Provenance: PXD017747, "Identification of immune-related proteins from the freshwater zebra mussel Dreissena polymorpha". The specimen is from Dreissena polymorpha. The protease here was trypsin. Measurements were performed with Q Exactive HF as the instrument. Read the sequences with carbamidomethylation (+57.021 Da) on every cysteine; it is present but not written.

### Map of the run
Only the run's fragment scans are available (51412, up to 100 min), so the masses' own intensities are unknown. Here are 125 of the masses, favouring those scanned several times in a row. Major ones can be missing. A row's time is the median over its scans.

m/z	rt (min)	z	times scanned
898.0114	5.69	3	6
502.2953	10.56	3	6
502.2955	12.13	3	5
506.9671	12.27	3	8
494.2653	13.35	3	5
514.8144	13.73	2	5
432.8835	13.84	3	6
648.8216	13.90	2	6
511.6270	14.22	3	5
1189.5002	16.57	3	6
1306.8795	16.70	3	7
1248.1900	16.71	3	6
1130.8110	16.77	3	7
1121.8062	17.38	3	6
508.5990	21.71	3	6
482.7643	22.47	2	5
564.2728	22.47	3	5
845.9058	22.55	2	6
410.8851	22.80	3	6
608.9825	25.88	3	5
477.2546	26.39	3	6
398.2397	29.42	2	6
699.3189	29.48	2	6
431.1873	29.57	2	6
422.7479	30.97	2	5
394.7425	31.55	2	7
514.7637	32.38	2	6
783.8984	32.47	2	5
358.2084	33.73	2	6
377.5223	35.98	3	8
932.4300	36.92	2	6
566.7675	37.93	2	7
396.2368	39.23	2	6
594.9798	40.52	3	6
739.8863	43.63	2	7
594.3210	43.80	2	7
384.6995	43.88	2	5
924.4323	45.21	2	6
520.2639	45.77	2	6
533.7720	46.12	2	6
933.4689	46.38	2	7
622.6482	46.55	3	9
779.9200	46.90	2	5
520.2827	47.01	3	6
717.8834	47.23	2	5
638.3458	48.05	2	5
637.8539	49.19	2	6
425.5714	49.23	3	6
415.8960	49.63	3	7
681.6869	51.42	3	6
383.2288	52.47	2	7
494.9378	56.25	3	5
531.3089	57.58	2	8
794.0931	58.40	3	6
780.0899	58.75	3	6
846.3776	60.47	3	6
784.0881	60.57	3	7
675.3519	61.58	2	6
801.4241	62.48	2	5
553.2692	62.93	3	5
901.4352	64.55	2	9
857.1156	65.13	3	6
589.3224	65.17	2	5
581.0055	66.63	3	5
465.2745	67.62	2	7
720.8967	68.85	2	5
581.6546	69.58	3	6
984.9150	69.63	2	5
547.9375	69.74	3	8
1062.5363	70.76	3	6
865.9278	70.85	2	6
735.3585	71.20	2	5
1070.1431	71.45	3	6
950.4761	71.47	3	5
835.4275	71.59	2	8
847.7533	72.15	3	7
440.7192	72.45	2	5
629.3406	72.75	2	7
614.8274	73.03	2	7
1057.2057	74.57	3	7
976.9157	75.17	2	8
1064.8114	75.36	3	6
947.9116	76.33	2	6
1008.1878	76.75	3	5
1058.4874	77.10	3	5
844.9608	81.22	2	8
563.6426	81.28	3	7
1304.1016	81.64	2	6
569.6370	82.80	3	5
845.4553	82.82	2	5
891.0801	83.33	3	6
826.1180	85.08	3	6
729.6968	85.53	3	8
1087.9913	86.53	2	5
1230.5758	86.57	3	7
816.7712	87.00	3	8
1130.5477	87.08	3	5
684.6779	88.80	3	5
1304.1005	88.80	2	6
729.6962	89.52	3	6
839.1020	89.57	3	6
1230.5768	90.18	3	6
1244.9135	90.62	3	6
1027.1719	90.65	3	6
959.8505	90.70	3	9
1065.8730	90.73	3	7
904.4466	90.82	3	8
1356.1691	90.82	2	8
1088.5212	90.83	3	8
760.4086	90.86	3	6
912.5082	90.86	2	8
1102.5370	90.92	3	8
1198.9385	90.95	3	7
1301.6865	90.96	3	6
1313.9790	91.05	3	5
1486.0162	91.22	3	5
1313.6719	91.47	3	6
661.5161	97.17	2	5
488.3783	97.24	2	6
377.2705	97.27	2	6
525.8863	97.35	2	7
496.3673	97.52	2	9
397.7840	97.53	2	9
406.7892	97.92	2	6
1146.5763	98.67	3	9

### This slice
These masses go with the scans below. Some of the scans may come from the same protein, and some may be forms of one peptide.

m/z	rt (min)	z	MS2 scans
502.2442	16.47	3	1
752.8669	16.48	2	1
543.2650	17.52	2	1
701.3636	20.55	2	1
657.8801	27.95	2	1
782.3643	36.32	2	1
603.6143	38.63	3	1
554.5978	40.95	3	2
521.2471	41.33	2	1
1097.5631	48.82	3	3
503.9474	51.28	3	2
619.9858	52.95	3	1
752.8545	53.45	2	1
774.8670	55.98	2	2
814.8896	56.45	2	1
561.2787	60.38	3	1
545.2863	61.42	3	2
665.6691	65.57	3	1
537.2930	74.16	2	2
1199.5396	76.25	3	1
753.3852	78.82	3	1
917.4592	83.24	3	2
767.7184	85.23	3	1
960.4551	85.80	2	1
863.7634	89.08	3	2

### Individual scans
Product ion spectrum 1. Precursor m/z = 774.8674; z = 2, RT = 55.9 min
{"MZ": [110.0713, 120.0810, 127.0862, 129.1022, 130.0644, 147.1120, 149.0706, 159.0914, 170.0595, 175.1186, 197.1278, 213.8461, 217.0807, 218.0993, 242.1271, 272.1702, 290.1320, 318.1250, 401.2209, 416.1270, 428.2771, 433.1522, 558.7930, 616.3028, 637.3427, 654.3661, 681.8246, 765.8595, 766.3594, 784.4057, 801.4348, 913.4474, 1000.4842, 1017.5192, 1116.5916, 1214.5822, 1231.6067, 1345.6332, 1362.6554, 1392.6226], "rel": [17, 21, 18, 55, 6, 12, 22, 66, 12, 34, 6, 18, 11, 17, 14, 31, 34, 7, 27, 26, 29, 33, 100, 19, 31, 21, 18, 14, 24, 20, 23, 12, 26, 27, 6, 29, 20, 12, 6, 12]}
Potential peptides:
1. WMDVSEFPERPR: confident
Protein: Peptidase metallopeptidase domain-containing protein (DPMN_064345, A0A9D4CDF6)
Peak identities: 558.7930 [y(9)^2+]; 159.0914 [immonium W]; 290.1320 [a(2)]; 175.1186 [y(1)]; 433.1522 [b(3)]; 272.1702 [y(2)]; 637.3427 [y(5)-NH3]; 428.2771 [y(3)]; 1214.5822 [y(10)-NH3]; 401.2209 [y(6)^2+]; 1017.5192 [y(8)]; 1000.4842 [y(8)-NH3]; 766.3594 [parent-NH3^2+]; 801.4348 [y(6)]; 654.3661 [y(5)]; 120.0810 [immonium F]; 784.4057 [y(6)-NH3]; 1231.6067 [y(10)]; 616.3028 [y(10)^2+]; 681.8246 [y(11)^2+]; 765.8595 [parent-H2O^2+]; 1345.6332 [y(11)-NH3]; 913.4474 [y(7)-NH3]; 217.0807 [int. SE]; 318.1250 [b(2)]; 1362.6554 [y(11)]; 1116.5916 [y(9)]

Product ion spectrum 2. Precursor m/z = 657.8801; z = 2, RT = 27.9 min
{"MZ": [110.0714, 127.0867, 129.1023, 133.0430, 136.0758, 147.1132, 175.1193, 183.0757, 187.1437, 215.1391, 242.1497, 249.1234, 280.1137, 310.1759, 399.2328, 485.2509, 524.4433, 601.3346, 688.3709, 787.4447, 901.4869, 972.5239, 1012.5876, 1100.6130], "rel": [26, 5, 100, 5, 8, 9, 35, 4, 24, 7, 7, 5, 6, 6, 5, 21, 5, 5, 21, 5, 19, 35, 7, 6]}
Potential peptides:
1. TLKANVSIANQR: confident
Protein: RRM domain-containing protein (DPMN_042834, A0A9D4HZ43)
Peak identities: 175.1193 [y(1)]; 972.5239 [y(9)]; 187.1437 [a(2)]; 688.3709 [y(6)]; 901.4869 [y(8)]; 215.1391 [b(2)]; 1012.5876 [b(10)]; 1100.6130 [y(10)]; 787.4447 [y(7)]

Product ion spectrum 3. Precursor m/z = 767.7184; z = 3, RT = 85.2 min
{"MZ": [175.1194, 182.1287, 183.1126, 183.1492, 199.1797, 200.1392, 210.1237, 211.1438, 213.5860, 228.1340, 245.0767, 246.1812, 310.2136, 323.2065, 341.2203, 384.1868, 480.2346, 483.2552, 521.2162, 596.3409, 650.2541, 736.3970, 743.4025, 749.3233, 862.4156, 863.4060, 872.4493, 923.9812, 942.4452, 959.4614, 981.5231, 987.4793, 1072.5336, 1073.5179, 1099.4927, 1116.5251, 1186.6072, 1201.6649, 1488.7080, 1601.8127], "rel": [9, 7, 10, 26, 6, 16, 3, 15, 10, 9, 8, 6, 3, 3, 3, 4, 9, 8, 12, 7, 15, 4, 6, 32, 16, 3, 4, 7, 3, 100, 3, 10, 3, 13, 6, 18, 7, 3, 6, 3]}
Potential peptides:
1. IPK(carb)DVFEDELIPLVEECGR: leaning
2. (carb)-IPKDVFEDELIPLVEECGR: doubtful
Protein: RRM domain-containing protein (DPMN_042834, A0A9D4HZ43)
Peak identities under the best match: 959.4614 [y(8)]; 749.3233 [y(6)]; 183.1492 [a(2)]; 1116.5251 [b(9)]; 862.4156 [y(7)]; 211.1438 [b(2)]; 650.2541 [y(5)]; 521.2162 [y(4)]; 987.4793 [b(8)]; 183.1126 [b(3)-NH3^2+]; 480.2346 [y(8)^2+]; 175.1194 [y(1)]; 483.2552 [int. PK(carb)DV]; 245.0767 [int. ED]; 596.3409 [b(5)]; 1099.4927 [b(9)-NH3]; 743.4025 [b(6)]; 384.1868 [int. PK(carb)D]; 872.4493 [b(7)]; 942.4452 [y(8)-NH3]; 1072.5336 [y(9)]; 310.2136 [int. PLV]

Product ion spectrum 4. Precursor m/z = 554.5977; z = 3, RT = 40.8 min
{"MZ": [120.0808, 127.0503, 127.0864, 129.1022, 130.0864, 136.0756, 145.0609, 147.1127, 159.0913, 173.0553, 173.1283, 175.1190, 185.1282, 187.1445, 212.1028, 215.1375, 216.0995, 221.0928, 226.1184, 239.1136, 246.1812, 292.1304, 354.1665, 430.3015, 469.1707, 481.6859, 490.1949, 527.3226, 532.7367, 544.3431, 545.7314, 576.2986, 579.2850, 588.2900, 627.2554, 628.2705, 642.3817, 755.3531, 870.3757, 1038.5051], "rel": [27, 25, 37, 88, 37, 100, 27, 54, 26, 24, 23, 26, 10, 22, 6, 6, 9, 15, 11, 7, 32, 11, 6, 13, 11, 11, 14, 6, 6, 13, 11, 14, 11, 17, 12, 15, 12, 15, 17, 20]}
Potential peptides:
1. DGNTVHTDDYNALVK: confident
Protein: RRM domain-containing protein (DPMN_042834, A0A9D4HZ43)
Peak identities: 136.0756 [immonium Y]; 129.1022 [y(1)-H2O]; 147.1127 [y(1)]; 130.0864 [y(1)-NH3]; 246.1812 [y(2)]; 145.0609 [a(2)]; 173.0553 [b(2)]; 1038.5051 [y(9)]; 588.2900 [y(10)^2+]; 544.3431 [y(5)]; 430.3015 [y(4)]; 579.2850 [y(10)-H2O^2+]; 185.1282 [int. AL]; 216.0995 [int. NT]; 239.1136 [int. HT]; 527.3226 [y(5)-NH3]

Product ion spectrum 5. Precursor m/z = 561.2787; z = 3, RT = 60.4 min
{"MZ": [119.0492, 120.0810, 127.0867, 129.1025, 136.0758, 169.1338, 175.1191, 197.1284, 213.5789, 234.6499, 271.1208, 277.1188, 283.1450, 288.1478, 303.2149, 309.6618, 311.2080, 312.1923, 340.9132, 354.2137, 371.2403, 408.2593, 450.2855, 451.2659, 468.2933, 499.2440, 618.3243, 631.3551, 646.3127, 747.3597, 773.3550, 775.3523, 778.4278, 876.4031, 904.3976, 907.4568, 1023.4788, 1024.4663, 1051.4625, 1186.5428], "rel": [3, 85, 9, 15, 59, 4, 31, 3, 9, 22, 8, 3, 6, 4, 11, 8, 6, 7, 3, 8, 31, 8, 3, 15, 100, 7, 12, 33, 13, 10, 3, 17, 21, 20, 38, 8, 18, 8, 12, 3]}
Potential peptides:
1. MRGPGFEEFYPPVR: confident
Protein: RRM domain-containing protein (DPMN_042834, A0A9D4HZ43)
Peak identities: 468.2933 [y(4)]; 120.0810 [immonium F]; 136.0758 [immonium Y]; 904.3976 [b(8)]; 631.3551 [y(5)]; 371.2403 [y(3)]; 175.1191 [y(1)]; 234.6499 [y(4)^2+]; 778.4278 [y(6)]; 876.4031 [a(8)]; 775.3523 [b(7)]; 451.2659 [y(4)-NH3]; 646.3127 [b(6)]; 1051.4625 [b(9)]; 747.3597 [a(7)]; 271.1208 [b(2)-NH3]; 354.2137 [y(3)-NH3]; 499.2440 [b(5)]; 169.1338 [int. PV-CO]; 288.1478 [b(2)]; 197.1284 [int. PV]; 277.1188 [int. FE]; 450.2855 [y(4)-H2O]

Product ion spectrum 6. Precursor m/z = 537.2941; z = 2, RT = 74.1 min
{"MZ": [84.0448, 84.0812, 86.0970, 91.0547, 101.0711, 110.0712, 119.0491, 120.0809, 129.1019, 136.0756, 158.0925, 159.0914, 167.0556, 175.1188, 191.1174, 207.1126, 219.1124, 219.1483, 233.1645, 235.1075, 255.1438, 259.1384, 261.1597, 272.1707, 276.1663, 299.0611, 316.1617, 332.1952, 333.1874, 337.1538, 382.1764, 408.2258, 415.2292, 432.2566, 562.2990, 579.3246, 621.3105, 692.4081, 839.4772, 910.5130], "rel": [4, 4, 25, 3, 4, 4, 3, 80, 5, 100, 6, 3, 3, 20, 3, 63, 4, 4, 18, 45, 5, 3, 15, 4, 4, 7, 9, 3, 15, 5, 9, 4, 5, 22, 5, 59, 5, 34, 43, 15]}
Potential peptides:
1. YAFLFVGTR: confident
Protein: Peptidase metallopeptidase domain-containing protein (DPMN_064345, A0A9D4CDF6)
Peak identities: 136.0756 [immonium Y]; 120.0809 [immonium F]; 207.1126 [a(2)]; 579.3246 [y(5)]; 235.1075 [b(2)]; 839.4772 [y(7)]; 692.4081 [y(6)]; 86.0970 [immonium L/I]; 432.2566 [y(4)]; 175.1188 [y(1)]; 233.1645 [int. FL-CO]; 261.1597 [int. FL]; 910.5130 [y(8)]; 333.1874 [y(3)]; 316.1617 [y(3)-NH3]; 382.1764 [b(3)]; 158.0925 [y(1)-NH3]; 415.2292 [y(4)-NH3]; 562.2990 [y(5)-NH3]; 408.2258 [int. FLF]; 219.1124 [int. AF]; 276.1663 [y(2)]; 259.1384 [y(2)-NH3]; 191.1174 [int. AF-CO]; 332.1952 [int. AFL]

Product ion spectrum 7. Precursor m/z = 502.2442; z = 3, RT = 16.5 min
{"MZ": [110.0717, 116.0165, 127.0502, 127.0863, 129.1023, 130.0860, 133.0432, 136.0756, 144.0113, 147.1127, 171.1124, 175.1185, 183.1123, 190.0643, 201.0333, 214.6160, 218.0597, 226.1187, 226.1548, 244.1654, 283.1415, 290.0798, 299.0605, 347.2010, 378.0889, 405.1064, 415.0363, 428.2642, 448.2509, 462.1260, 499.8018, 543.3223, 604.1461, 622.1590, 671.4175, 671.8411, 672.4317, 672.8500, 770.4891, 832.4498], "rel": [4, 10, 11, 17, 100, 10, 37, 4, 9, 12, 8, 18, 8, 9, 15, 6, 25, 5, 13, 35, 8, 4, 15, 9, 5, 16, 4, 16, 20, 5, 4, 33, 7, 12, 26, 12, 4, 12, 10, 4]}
Potential peptides:
1. CGCEDIVKGNKPK: confident
Protein: Peptidase metallopeptidase domain-containing protein (DPMN_064345, A0A9D4CDF6)
Peak identities: 129.1023 [y(1)-H2O]; 133.0432 [a(1)]; 244.1654 [y(2)]; 543.3223 [y(5)]; 671.4175 [y(6)]; 218.0597 [b(2)]; 428.2642 [int. KGNK]; 405.1064 [int. CED]; 226.1548 [y(2)-H2O]; 672.8500 [y(12)^2+]; 622.1590 [b(5)]; 147.1127 [y(1)]; 130.0860 [y(1)-NH3]; 770.4891 [y(7)]; 190.0643 [a(2)]; 604.1461 [b(5)-H2O]; 378.0889 [b(3)]; 462.1260 [int. GCED]; 499.8018 [y(9)^2+]; 290.0798 [int. CE]

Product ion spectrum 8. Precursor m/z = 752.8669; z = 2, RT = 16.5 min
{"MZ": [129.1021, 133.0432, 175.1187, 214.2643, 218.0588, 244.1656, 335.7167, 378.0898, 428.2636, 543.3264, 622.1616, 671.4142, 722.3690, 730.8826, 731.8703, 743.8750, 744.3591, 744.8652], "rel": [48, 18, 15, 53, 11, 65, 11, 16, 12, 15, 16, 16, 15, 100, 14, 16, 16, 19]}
The same neutral mass as scan 7, at another charge and at about the same time. The peaks in common include scan 7's b(2), b(3), b(5), y(2), y(5) and y(6).
Potential peptides:
1. CGCEDIVKGNKPK: confident
Protein: Peptidase metallopeptidase domain-containing protein (DPMN_064345, A0A9D4CDF6)
Peak identities: 244.1656 [y(2)]; 129.1021 [y(1)-H2O]; 744.8652 [parent-NH3^2+ isotope]; 133.0432 [a(1)]; 744.3591 [parent-NH3^2+]; 671.4142 [y(6)]; 378.0898 [b(3)]; 622.1616 [b(5)]; 543.3264 [y(5)]; 428.2636 [int. KGNK]; 218.0588 [b(2)]

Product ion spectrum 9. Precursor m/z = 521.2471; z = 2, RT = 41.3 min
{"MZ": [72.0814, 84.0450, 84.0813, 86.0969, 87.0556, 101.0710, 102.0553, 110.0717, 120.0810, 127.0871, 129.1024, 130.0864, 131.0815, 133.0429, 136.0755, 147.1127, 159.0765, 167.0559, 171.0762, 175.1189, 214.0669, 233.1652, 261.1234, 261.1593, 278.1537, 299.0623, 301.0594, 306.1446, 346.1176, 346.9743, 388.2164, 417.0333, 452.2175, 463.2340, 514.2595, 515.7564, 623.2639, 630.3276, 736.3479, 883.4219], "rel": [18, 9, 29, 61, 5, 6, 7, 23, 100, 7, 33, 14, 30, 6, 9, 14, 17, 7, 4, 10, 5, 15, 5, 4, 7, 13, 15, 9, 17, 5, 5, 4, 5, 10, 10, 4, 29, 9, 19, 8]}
Potential peptides:
1. SAFLCGQMK: confident
Protein: RRM domain-containing protein (DPMN_042834, A0A9D4HZ43)
Peak identities: 120.0810 [immonium F]; 86.0969 [immonium L/I]; 129.1024 [y(1)-H2O]; 131.0815 [a(2)]; 623.2639 [y(5)]; 84.0813 [immonium K-NH3]; 736.3479 [y(6)]; 159.0765 [b(2)]; 346.1176 [int. CGQ]; 233.1652 [int. FL-CO]; 147.1127 [y(1)]; 130.0864 [y(1)-NH3]; 463.2340 [y(4)]; 306.1446 [b(3)]; 84.0450 [immonium Q-NH3]; 883.4219 [y(7)]; 278.1537 [y(2)]; 101.0710 [immonium Q]; 133.0429 [immonium C(cam)]; 261.1234 [y(2)-NH3]; 261.1593 [int. FL]

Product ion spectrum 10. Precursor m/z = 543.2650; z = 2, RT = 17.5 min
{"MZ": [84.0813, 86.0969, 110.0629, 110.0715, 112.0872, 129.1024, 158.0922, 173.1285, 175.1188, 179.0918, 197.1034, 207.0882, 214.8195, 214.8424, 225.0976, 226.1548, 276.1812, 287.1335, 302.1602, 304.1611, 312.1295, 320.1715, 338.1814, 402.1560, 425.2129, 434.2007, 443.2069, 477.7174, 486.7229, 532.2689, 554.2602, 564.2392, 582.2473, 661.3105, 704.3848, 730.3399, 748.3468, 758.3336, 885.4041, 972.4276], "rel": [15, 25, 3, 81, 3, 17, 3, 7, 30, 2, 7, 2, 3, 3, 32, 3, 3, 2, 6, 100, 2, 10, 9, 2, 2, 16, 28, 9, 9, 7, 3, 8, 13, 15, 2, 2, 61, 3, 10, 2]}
Potential peptides:
1. LSHSELDER: confident
Protein: RRM domain-containing protein (DPMN_042834, A0A9D4HZ43)
Peak identities: 304.1611 [y(2)]; 110.0715 [immonium H]; 748.3468 [y(6)]; 225.0976 [int. SH]; 175.1188 [y(1)]; 443.2069 [y(7)^2+]; 86.0969 [immonium L/I]; 434.2007 [y(7)-H2O^2+]; 661.3105 [y(5)]; 885.4041 [y(7)]; 320.1715 [b(3)-H2O]; 486.7229 [y(8)^2+]; 477.7174 [y(8)-H2O^2+]; 338.1814 [b(3)]; 173.1285 [a(2)]; 532.2689 [y(4)]; 197.1034 [int. SH-CO]; 112.0872 [immonium R-NH3]; 158.0922 [y(1)-NH3]; 554.2602 [b(5)]; 972.4276 [y(8)]; 730.3399 [y(6)-H2O]; 287.1335 [y(2)-NH3]; 207.0882 [int. SH-H2O]; 312.1295 [int. SHS]; 425.2129 [b(4)]; 402.1560 [y(3)-NH3]

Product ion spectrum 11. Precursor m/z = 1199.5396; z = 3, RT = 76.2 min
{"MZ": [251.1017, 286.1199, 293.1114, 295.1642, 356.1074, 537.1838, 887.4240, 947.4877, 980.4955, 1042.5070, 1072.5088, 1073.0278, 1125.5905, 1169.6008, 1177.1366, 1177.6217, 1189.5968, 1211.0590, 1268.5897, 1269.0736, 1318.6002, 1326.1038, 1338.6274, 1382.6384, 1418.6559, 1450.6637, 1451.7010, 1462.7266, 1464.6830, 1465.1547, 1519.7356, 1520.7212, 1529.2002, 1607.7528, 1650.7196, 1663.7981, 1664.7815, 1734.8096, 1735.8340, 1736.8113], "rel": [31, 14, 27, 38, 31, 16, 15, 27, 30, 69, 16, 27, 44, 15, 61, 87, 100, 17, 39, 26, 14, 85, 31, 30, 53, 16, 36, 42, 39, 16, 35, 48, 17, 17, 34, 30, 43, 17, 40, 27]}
Potential peptides:
1. NVVIERDTDFNDIAAAGRGEYNDDLYEEDYI selected as M+2: fairly confident
Protein: EIF3j (DPMN_113577, A0A9D4QR47)
Peak identities: 1189.5968 [b(10)]; 1326.1038 [b(24)^2+]; 1042.5070 [b(9)]; 1418.6559 [b(12)]; 1268.5897 [b(23)^2+]; 295.1642 [y(2)]; 1650.7196 [b(29)^2+]; 1382.6384 [b(25)^2+]; 1211.0590 [b(22)^2+]; 537.1838 [int. YEED]; 1072.5088 [b(20)^2+]

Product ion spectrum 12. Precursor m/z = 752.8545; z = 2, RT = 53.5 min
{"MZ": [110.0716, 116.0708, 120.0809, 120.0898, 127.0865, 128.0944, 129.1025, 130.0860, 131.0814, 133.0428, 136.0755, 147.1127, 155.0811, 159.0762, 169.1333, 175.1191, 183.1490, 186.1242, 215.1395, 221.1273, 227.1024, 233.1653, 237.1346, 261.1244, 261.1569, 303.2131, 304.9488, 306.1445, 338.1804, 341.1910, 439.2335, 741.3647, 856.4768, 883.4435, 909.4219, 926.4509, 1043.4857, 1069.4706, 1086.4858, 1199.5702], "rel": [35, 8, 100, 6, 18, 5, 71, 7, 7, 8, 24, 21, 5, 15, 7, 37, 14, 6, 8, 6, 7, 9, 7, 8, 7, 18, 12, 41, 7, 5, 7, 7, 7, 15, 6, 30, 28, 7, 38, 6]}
Relative to scan 9, this peptide measures about 463.21 Da heavier. Recurring here: scan 9's b(2) and b(3). Moved by the same mass: that scan's y(2) to 741.3647 (y(5) here), y(4) to 926.4509 (y(7) here), y(5) to 1086.4858 (y(8) here), y(6) to 1199.5702 (y(9) here).
Potential peptides:
1. SAFLCGQMK(carb)TYR: fairly confident
Protein: RRM domain-containing protein (DPMN_042834, A0A9D4HZ43)
Peak identities: 120.0809 [immonium F]; 306.1445 [b(3)]; 1086.4858 [y(8)]; 175.1191 [y(1)]; 926.4509 [y(7)]; 136.0755 [immonium Y]; 159.0762 [b(2)]; 133.0428 [immonium C(cam)]; 439.2335 [y(3)]; 741.3647 [y(5)]; 131.0814 [a(2)]; 338.1804 [y(2)]; 1069.4706 [y(8)-NH3]; 1199.5702 [y(9)]; 909.4219 [y(7)-NH3]

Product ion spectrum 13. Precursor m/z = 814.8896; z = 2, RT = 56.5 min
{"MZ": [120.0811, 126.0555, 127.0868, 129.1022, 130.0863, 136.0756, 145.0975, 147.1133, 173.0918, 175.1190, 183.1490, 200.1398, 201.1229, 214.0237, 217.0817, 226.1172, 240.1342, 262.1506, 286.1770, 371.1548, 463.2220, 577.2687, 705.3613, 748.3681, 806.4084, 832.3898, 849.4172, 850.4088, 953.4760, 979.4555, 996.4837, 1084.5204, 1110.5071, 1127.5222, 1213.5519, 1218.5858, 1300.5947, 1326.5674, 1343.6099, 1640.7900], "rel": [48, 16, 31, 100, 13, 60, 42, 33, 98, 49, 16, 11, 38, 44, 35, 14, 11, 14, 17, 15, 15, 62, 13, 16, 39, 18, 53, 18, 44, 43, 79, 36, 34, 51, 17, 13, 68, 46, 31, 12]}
Potential peptides:
1. TAISEMFTK(carb)NSNSR: fairly confident
Protein: Peptidase metallopeptidase domain-containing protein (DPMN_064345, A0A9D4CDF6)
Peak identities: 173.0918 [b(2)]; 996.4837 [y(8)]; 577.2687 [y(5)]; 849.4172 [y(7)]; 1127.5222 [y(9)]; 175.1190 [y(1)]; 120.0811 [immonium F]; 1326.5674 [y(11)-NH3]; 979.4555 [y(8)-NH3]; 145.0975 [a(2)]; 201.1229 [int. IS]; 217.0817 [int. SE]; 1110.5071 [y(9)-NH3]; 1343.6099 [y(11)]; 832.3898 [y(7)-NH3]; 286.1770 [b(3)]; 748.3681 [y(6)]; 463.2220 [y(4)]; 262.1506 [y(2)]

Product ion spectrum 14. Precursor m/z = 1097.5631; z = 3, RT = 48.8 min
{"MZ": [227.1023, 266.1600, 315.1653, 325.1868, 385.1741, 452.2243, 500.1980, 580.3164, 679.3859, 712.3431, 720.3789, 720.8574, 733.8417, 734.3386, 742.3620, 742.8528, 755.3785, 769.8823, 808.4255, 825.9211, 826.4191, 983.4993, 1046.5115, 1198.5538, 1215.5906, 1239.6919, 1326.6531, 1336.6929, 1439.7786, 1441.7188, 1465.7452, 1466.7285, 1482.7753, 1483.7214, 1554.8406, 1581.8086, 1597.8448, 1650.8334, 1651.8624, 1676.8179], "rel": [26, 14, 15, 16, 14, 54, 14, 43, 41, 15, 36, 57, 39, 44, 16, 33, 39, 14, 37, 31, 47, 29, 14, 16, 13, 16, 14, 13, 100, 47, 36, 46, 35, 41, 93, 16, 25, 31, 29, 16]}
Potential peptides: unknown

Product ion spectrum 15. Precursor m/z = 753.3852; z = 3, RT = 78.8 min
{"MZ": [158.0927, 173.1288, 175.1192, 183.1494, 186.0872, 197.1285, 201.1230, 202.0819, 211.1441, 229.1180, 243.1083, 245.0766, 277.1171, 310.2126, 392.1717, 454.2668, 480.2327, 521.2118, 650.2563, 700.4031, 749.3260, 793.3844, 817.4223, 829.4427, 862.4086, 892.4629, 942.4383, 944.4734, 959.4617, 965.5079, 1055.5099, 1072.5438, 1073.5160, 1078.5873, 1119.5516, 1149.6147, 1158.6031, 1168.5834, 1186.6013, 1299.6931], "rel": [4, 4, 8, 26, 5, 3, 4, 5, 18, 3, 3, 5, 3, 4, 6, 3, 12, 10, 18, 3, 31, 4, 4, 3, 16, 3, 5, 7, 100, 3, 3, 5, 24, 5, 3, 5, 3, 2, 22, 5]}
Potential peptides:
1. IPKDVFEDELIPLVEECGR: confident
Protein: RRM domain-containing protein (DPMN_042834, A0A9D4HZ43)
Peak identities: 959.4617 [y(8)]; 749.3260 [y(6)]; 183.1494 [a(2)]; 1073.5160 [b(9)]; 1186.6013 [b(10)]; 211.1441 [b(2)]; 650.2563 [y(5)]; 862.4086 [y(7)]; 480.2327 [y(8)^2+]; 521.2118 [y(4)]; 175.1192 [y(1)]; 944.4734 [b(8)]; 392.1717 [y(3)]; 1072.5438 [y(9)]; 1299.6931 [b(11)]; 942.4383 [y(8)-NH3]; 245.0766 [int. ED]; 158.0927 [y(1)-NH3]; 201.1230 [int. VE-CO]; 310.2126 [int. PLV]; 1158.6031 [a(10)]; 1055.5099 [b(9)-H2O]; 829.4427 [b(7)]; 700.4031 [b(6)]; 229.1180 [int. VE]; 277.1171 [int. FE]; 454.2668 [b(4)]; 1168.5834 [b(10)-H2O]

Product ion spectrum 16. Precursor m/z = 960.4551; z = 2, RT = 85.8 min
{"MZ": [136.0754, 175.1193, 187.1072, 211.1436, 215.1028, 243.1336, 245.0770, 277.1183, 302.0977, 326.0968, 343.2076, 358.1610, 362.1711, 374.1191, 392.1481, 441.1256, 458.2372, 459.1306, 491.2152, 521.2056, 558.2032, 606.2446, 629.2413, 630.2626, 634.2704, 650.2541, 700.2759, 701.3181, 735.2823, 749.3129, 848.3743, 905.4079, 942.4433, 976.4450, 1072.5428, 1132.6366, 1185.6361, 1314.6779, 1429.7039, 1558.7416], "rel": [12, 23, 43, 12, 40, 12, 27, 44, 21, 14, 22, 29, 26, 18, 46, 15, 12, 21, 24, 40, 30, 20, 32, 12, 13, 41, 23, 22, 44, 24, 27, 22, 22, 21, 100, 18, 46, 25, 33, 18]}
Relative to scan 15, the neutral mass is about 338.24 Da lighter. Recurring here: that scan's y(1), y(4), y(5), y(6) and y(9). Shifted by that mass: that scan's b(6) to 362.1711 (b(3) here), b(7) to 491.2152 (b(4) here), b(8) to 606.2446 (b(5) here), b(9) to 735.2823 (b(6) here), b(10) to 848.3743 (b(7) here).
Potential peptides:
1. DVFEDELIPLVEECGR: confident
Protein: RRM domain-containing protein (DPMN_042834, A0A9D4HZ43)
Peak identities: 1072.5428 [y(9)]; 392.1481 [int. FED]; 1185.6361 [y(10)]; 735.2823 [b(6)]; 277.1183 [int. FE]; 187.1072 [a(2)]; 650.2541 [y(5)]; 521.2056 [y(4)]; 215.1028 [b(2)]; 1429.7039 [y(12)]; 358.1610 [int. DEL]; 848.3743 [b(7)]; 245.0770 [int. ED]; 362.1711 [b(3)]; 1314.6779 [y(11)]; 749.3129 [y(6)]; 491.2152 [b(4)]; 175.1193 [y(1)]; 942.4433 [y(8)-NH3]; 606.2446 [b(5)]; 374.1191 [int. EDE]; 1558.7416 [y(13)]; 243.1336 [int. EL]; 211.1436 [int. IP]

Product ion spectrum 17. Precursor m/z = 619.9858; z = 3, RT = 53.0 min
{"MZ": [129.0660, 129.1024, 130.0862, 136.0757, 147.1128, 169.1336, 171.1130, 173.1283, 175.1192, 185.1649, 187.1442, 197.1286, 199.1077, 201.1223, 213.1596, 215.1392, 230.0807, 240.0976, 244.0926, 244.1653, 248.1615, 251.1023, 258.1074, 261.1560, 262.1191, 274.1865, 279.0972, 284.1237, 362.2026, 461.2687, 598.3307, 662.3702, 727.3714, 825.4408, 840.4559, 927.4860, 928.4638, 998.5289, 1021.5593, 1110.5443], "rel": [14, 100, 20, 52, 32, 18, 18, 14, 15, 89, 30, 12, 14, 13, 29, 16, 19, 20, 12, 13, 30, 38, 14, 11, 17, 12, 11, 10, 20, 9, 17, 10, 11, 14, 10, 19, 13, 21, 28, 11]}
Potential peptides:
1. VLEQFNEASLEHVTNK: confident
Protein: RRM domain-containing protein (DPMN_042834, A0A9D4HZ43)
Peak identities: 129.1024 [y(1)-H2O]; 185.1649 [a(2)]; 147.1128 [y(1)]; 213.1596 [b(2)]; 998.5289 [y(9)]; 130.0862 [y(1)-NH3]; 362.2026 [y(3)]; 927.4860 [y(8)]; 598.3307 [y(5)]; 1110.5443 [y(10)-NH3]; 727.3714 [y(6)]; 261.1560 [y(2)]; 840.4559 [y(7)]; 461.2687 [y(4)]

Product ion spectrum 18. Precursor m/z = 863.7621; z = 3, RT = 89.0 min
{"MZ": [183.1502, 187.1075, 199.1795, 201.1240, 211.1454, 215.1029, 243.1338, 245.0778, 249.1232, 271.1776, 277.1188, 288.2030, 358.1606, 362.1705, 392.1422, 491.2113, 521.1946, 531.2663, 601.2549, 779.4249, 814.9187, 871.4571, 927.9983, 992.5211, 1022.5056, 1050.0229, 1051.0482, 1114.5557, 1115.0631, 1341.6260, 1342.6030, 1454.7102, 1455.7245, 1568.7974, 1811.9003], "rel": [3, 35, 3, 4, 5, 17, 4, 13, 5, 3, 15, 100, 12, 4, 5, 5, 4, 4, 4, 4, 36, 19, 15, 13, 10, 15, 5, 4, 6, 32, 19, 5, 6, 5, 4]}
Compared with scan 16, this peptide measures about 669.37 Da heavier. The peaks in common include that scan's b(2), b(3) and b(4).
Potential peptides:
1. DVFEDELIPLVEECGRVWDLR: fairly confident
Protein: RRM domain-containing protein (DPMN_042834, A0A9D4HZ43)
Peak identities: 288.2030 [y(2)]; 814.9187 [y(13)^2+]; 187.1075 [a(2)]; 871.4571 [y(14)^2+]; 215.1029 [b(2)]; 927.9983 [y(15)^2+]; 277.1188 [int. FE]; 1050.0229 [y(17)^2+]; 245.0778 [int. ED]; 992.5211 [y(16)^2+]; 358.1606 [int. DEL]; 1115.0631 [y(18)^2+ isotope]; 392.1422 [int. FED]; 249.1232 [int. FE-CO]; 211.1454 [int. IP]; 491.2113 [b(4)]; 531.2663 [y(8)^2+]; 362.1705 [b(3)]; 243.1338 [int. EL]; 1114.5557 [y(18)^2+]; 271.1776 [y(2)-NH3]; 183.1502 [int. IP-CO]

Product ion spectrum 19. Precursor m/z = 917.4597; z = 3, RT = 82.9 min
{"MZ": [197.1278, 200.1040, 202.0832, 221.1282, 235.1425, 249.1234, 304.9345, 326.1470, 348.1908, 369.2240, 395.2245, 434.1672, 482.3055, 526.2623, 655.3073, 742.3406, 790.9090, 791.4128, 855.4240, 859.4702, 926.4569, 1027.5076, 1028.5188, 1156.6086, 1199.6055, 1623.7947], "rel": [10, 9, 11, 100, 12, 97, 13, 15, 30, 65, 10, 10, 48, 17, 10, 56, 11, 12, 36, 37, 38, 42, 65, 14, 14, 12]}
Potential peptides: unidentified

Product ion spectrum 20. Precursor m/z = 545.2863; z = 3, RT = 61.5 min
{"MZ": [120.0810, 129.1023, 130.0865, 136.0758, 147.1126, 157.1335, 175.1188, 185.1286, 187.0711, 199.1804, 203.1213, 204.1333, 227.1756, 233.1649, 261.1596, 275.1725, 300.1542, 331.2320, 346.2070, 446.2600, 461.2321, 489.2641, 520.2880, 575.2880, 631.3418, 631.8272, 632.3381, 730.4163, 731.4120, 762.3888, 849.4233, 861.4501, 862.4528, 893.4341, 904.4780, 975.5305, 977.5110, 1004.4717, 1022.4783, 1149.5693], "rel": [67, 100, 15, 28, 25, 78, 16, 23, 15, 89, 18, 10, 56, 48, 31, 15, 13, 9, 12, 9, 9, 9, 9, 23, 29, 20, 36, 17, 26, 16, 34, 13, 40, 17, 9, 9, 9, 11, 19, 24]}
Potential peptides:
1. ALDALKEFNADDAIK: confident
Protein: RRM domain-containing protein (DPMN_042834, A0A9D4HZ43)
Peak identities: 129.1023 [y(1)-H2O]; 157.1335 [a(2)]; 120.0810 [immonium F]; 632.3381 [y(11)^2+]; 147.1126 [y(1)]; 185.1286 [b(2)]; 1022.4783 [y(9)]; 893.4341 [y(8)]; 130.0865 [y(1)-NH3]; 300.1542 [b(3)]; 1004.4717 [y(9)-H2O]; 446.2600 [y(4)]; 331.2320 [y(3)]

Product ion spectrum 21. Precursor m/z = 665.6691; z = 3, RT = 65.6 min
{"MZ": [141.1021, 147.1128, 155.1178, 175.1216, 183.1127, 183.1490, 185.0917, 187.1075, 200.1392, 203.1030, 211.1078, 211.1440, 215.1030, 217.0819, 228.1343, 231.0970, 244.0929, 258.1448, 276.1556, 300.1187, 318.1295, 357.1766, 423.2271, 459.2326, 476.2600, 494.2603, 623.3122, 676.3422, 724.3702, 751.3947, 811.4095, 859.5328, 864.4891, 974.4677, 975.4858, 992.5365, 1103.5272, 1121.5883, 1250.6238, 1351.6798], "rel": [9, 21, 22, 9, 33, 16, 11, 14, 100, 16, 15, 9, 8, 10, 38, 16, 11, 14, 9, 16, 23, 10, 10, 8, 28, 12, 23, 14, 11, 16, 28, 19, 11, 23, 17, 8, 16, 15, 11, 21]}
Potential peptides:
1. NLTTDVTEEQLKEAFEK: confident
Protein: RRM domain-containing protein (DPMN_042834, A0A9D4HZ43)
Peak identities: 200.1392 [a(2)]; 228.1343 [b(2)]; 623.3122 [y(5)]; 318.1295 [int. TTD]; 1351.6798 [y(11)]; 147.1128 [y(1)]; 751.3947 [y(6)]; 203.1030 [int. TT]; 231.0970 [int. TE]; 300.1187 [int. TTD-H2O]; 211.1078 [b(2)-NH3]; 1121.5883 [y(9)]; 676.3422 [y(11)^2+]; 258.1448 [y(2)-H2O]; 187.1075 [int. DV-CO]; 494.2603 [y(4)]; 1250.6238 [y(10)]; 864.4891 [y(7)]; 185.0917 [int. TT-H2O]; 423.2271 [y(3)]; 217.0819 [int. TD]; 276.1556 [y(2)]; 992.5365 [y(8)]; 215.1030 [int. DV]
Likely interfering peptide: INEYSTFPFGR, 2+, precursor 665.83. Ions: 357.1766 [b(3)]; 476.2600 [y(4)]; 811.4095 [y(7)]; 974.4677 [y(8)]

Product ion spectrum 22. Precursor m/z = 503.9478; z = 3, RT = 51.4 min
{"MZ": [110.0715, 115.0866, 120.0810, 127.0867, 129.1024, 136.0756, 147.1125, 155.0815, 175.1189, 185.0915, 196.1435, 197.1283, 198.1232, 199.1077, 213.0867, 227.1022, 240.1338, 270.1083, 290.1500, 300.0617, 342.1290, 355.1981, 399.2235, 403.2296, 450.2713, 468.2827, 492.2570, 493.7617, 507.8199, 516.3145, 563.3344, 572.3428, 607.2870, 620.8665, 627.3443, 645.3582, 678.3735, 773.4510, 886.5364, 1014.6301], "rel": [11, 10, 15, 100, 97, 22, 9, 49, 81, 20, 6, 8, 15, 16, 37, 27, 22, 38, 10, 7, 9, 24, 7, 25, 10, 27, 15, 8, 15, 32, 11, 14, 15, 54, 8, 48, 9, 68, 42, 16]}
Potential peptides:
1. GPDPEKIKEILDR: confident
Protein: RRM domain-containing protein (DPMN_042834, A0A9D4HZ43)
Peak identities: 127.0867 [a(2)]; 175.1189 [y(1)]; 773.4510 [y(6)]; 620.8665 [y(10)^2+]; 155.0815 [b(2)]; 645.3582 [y(5)]; 886.5364 [y(7)]; 270.1083 [b(3)]; 213.0867 [int. PD]; 516.3145 [y(4)]; 227.1022 [int. PE]; 468.2827 [int. PEKI]; 403.2296 [y(3)]; 355.1981 [int. PEK]; 185.0915 [int. PD-CO]; 199.1077 [int. PE-CO]; 1014.6301 [y(8)]; 507.8199 [y(8)^2+]; 572.3428 [y(9)^2+]; 563.3344 [y(9)-H2O^2+]; 678.3735 [y(11)^2+]; 342.1290 [int. DPE]; 627.3443 [y(5)-H2O]

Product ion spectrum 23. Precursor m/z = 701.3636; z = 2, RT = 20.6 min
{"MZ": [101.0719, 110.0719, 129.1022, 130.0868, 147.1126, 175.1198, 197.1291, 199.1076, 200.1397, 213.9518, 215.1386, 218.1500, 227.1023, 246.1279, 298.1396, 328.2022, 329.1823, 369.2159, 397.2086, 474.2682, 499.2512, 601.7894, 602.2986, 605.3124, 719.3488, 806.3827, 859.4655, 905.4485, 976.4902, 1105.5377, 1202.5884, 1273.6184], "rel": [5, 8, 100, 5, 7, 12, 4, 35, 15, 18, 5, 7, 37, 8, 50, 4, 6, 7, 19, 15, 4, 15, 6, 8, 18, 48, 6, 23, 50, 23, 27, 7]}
Potential peptides:
1. KAPEAVSNMGAQAK: confident
Protein: RRM domain-containing protein (DPMN_042834, A0A9D4HZ43)
Peak identities: 129.1022 [y(1)-H2O]; 976.4902 [y(10)]; 298.1396 [int. APE]; 806.3827 [y(8)]; 227.1023 [int. PE]; 199.1076 [int. PE-CO]; 1202.5884 [y(12)]; 905.4485 [y(9)]; 1105.5377 [y(11)]; 397.2086 [int. PEAV]; 719.3488 [y(7)]; 474.2682 [y(5)]; 601.7894 [y(12)^2+]; 200.1397 [b(2)]; 605.3124 [y(6)]; 218.1500 [y(2)]; 1273.6184 [y(13)]; 147.1126 [y(1)]; 329.1823 [y(3)-NH3]; 130.0868 [y(1)-NH3]; 101.0719 [immonium Q]

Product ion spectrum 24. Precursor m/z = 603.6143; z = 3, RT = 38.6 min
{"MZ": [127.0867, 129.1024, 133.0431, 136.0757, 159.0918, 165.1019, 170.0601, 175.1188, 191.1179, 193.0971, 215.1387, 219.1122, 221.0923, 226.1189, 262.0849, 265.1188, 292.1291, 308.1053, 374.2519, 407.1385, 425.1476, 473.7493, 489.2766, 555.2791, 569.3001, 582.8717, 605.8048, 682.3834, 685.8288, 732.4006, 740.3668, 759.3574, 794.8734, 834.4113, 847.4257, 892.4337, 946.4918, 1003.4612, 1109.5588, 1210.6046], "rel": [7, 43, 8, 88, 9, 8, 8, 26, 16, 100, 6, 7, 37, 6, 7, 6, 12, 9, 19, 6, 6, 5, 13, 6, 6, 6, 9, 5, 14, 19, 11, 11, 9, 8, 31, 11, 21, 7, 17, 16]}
Potential peptides:
1. GYAFCTYVDKDDAKR: confident
Protein: RRM domain-containing protein (DPMN_042834, A0A9D4HZ43)
Peak identities: 193.0971 [a(2)]; 136.0757 [immonium Y]; 221.0923 [b(2)]; 847.4257 [y(7)]; 175.1188 [y(1)]; 946.4918 [y(8)]; 732.4006 [y(6)]; 374.2519 [y(3)]; 1109.5588 [y(9)]; 191.1179 [int. AF-CO]; 1210.6046 [y(10)]; 685.8288 [y(11)^2+]; 489.2766 [y(4)]; 292.1291 [b(3)]; 759.3574 [y(12)^2+]; 605.8048 [y(10)^2+]; 794.8734 [y(13)^2+]; 308.1053 [int. FC]; 133.0431 [immonium C(cam)]; 262.0849 [int. CT]; 219.1122 [int. AF]; 407.1385 [int. CTY-H2O]; 425.1476 [int. CTY]; 555.2791 [y(9)^2+]; 265.1188 [int. TY]; 473.7493 [y(8)^2+]

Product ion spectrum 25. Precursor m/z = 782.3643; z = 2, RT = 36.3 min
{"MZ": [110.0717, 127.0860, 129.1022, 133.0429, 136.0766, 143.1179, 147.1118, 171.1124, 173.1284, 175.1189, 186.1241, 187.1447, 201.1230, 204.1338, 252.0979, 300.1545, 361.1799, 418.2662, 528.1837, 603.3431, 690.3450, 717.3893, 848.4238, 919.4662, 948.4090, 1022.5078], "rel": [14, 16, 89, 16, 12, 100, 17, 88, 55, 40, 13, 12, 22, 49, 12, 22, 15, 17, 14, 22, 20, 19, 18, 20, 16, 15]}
Potential peptides:
1. AVEACNAMNGQTLGK: confident
Protein: RRM domain-containing protein (DPMN_042834, A0A9D4HZ43)
Peak identities: 143.1179 [a(2)]; 129.1022 [y(1)-H2O]; 171.1124 [b(2)]; 204.1338 [y(2)]; 603.3431 [y(6)]; 300.1545 [b(3)]; 919.4662 [y(9)]; 717.3893 [y(7)]; 848.4238 [y(8)]; 418.2662 [y(4)]; 147.1118 [y(1)]; 133.0429 [immonium C(cam)]; 186.1241 [y(2)-H2O]

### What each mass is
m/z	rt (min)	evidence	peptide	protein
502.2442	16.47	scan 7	CGCEDIVKGNKPK	Peptidase metallopeptidase domain-containing protein (A0A9D4CDF6)
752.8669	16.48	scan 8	CGCEDIVKGNKPK	Peptidase metallopeptidase domain-containing protein (A0A9D4CDF6)
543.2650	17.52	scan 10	LSHSELDER	RRM domain-containing protein (A0A9D4HZ43)
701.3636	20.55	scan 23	KAPEAVSNMGAQAK	RRM domain-containing protein (A0A9D4HZ43)
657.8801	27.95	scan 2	TLKANVSIANQR	RRM domain-containing protein (A0A9D4HZ43)
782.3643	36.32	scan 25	AVEACNAMNGQTLGK	RRM domain-containing protein (A0A9D4HZ43)
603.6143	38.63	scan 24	GYAFCTYVDKDDAKR	RRM domain-containing protein (A0A9D4HZ43)
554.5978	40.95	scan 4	DGNTVHTDDYNALVK	RRM domain-containing protein (A0A9D4HZ43)
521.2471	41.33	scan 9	SAFLCGQMK	RRM domain-containing protein (A0A9D4HZ43)
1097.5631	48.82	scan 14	no label	-
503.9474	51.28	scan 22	GPDPEKIKEILDR	RRM domain-containing protein (A0A9D4HZ43)
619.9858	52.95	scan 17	VLEQFNEASLEHVTNK	RRM domain-containing protein (A0A9D4HZ43)
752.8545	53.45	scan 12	SAFLCGQMK(carb)TYR	RRM domain-containing protein (A0A9D4HZ43)
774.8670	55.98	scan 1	WMDVSEFPERPR	Peptidase metallopeptidase domain-containing protein (A0A9D4CDF6)
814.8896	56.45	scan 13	TAISEMFTK(carb)NSNSR	Peptidase metallopeptidase domain-containing protein (A0A9D4CDF6)
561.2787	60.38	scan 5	MRGPGFEEFYPPVR	RRM domain-containing protein (A0A9D4HZ43)
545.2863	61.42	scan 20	ALDALKEFNADDAIK	RRM domain-containing protein (A0A9D4HZ43)
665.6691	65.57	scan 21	NLTTDVTEEQLKEAFEK	RRM domain-containing protein (A0A9D4HZ43)
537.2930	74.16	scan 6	YAFLFVGTR	Peptidase metallopeptidase domain-containing protein (A0A9D4CDF6)
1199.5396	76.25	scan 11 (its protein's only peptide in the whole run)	NVVIERDTDFNDIAAAGRGEYNDDLYEEDYI selected as M+2	EIF3j (A0A9D4QR47) (rests on one peptide)
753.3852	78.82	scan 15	IPKDVFEDELIPLVEECGR	RRM domain-containing protein (A0A9D4HZ43)
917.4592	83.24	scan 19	no label	-
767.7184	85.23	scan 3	IPK(carb)DVFEDELIPLVEECGR (site uncertain)	RRM domain-containing protein (A0A9D4HZ43)
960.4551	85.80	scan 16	DVFEDELIPLVEECGR	RRM domain-containing protein (A0A9D4HZ43)
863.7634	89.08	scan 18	DVFEDELIPLVEECGRVWDLR	RRM domain-containing protein (A0A9D4HZ43)

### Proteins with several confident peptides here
- Scans 1, 6, 7, 8 and 13: 4 peptides of Peptidase metallopeptidase domain-containing protein (DPMN_064345, A0A9D4CDF6). These scans cover residues 94-106, 355-368, 389-397 and 418-429 of its 533 residues.
- Scans 2, 3, 4, 5, 9, 10, 12, 15, 16, 17, 18, 20, 21, 22, 23, 24 and 25: 16 peptides of RRM domain-containing protein (DPMN_042834, A0A9D4HZ43). These scans cover residues 17-31, 51-102, 116-128, 166-189, 201-215, 230-241, 342-358, 382-396, 422-435 and 555-568 of its 636 residues.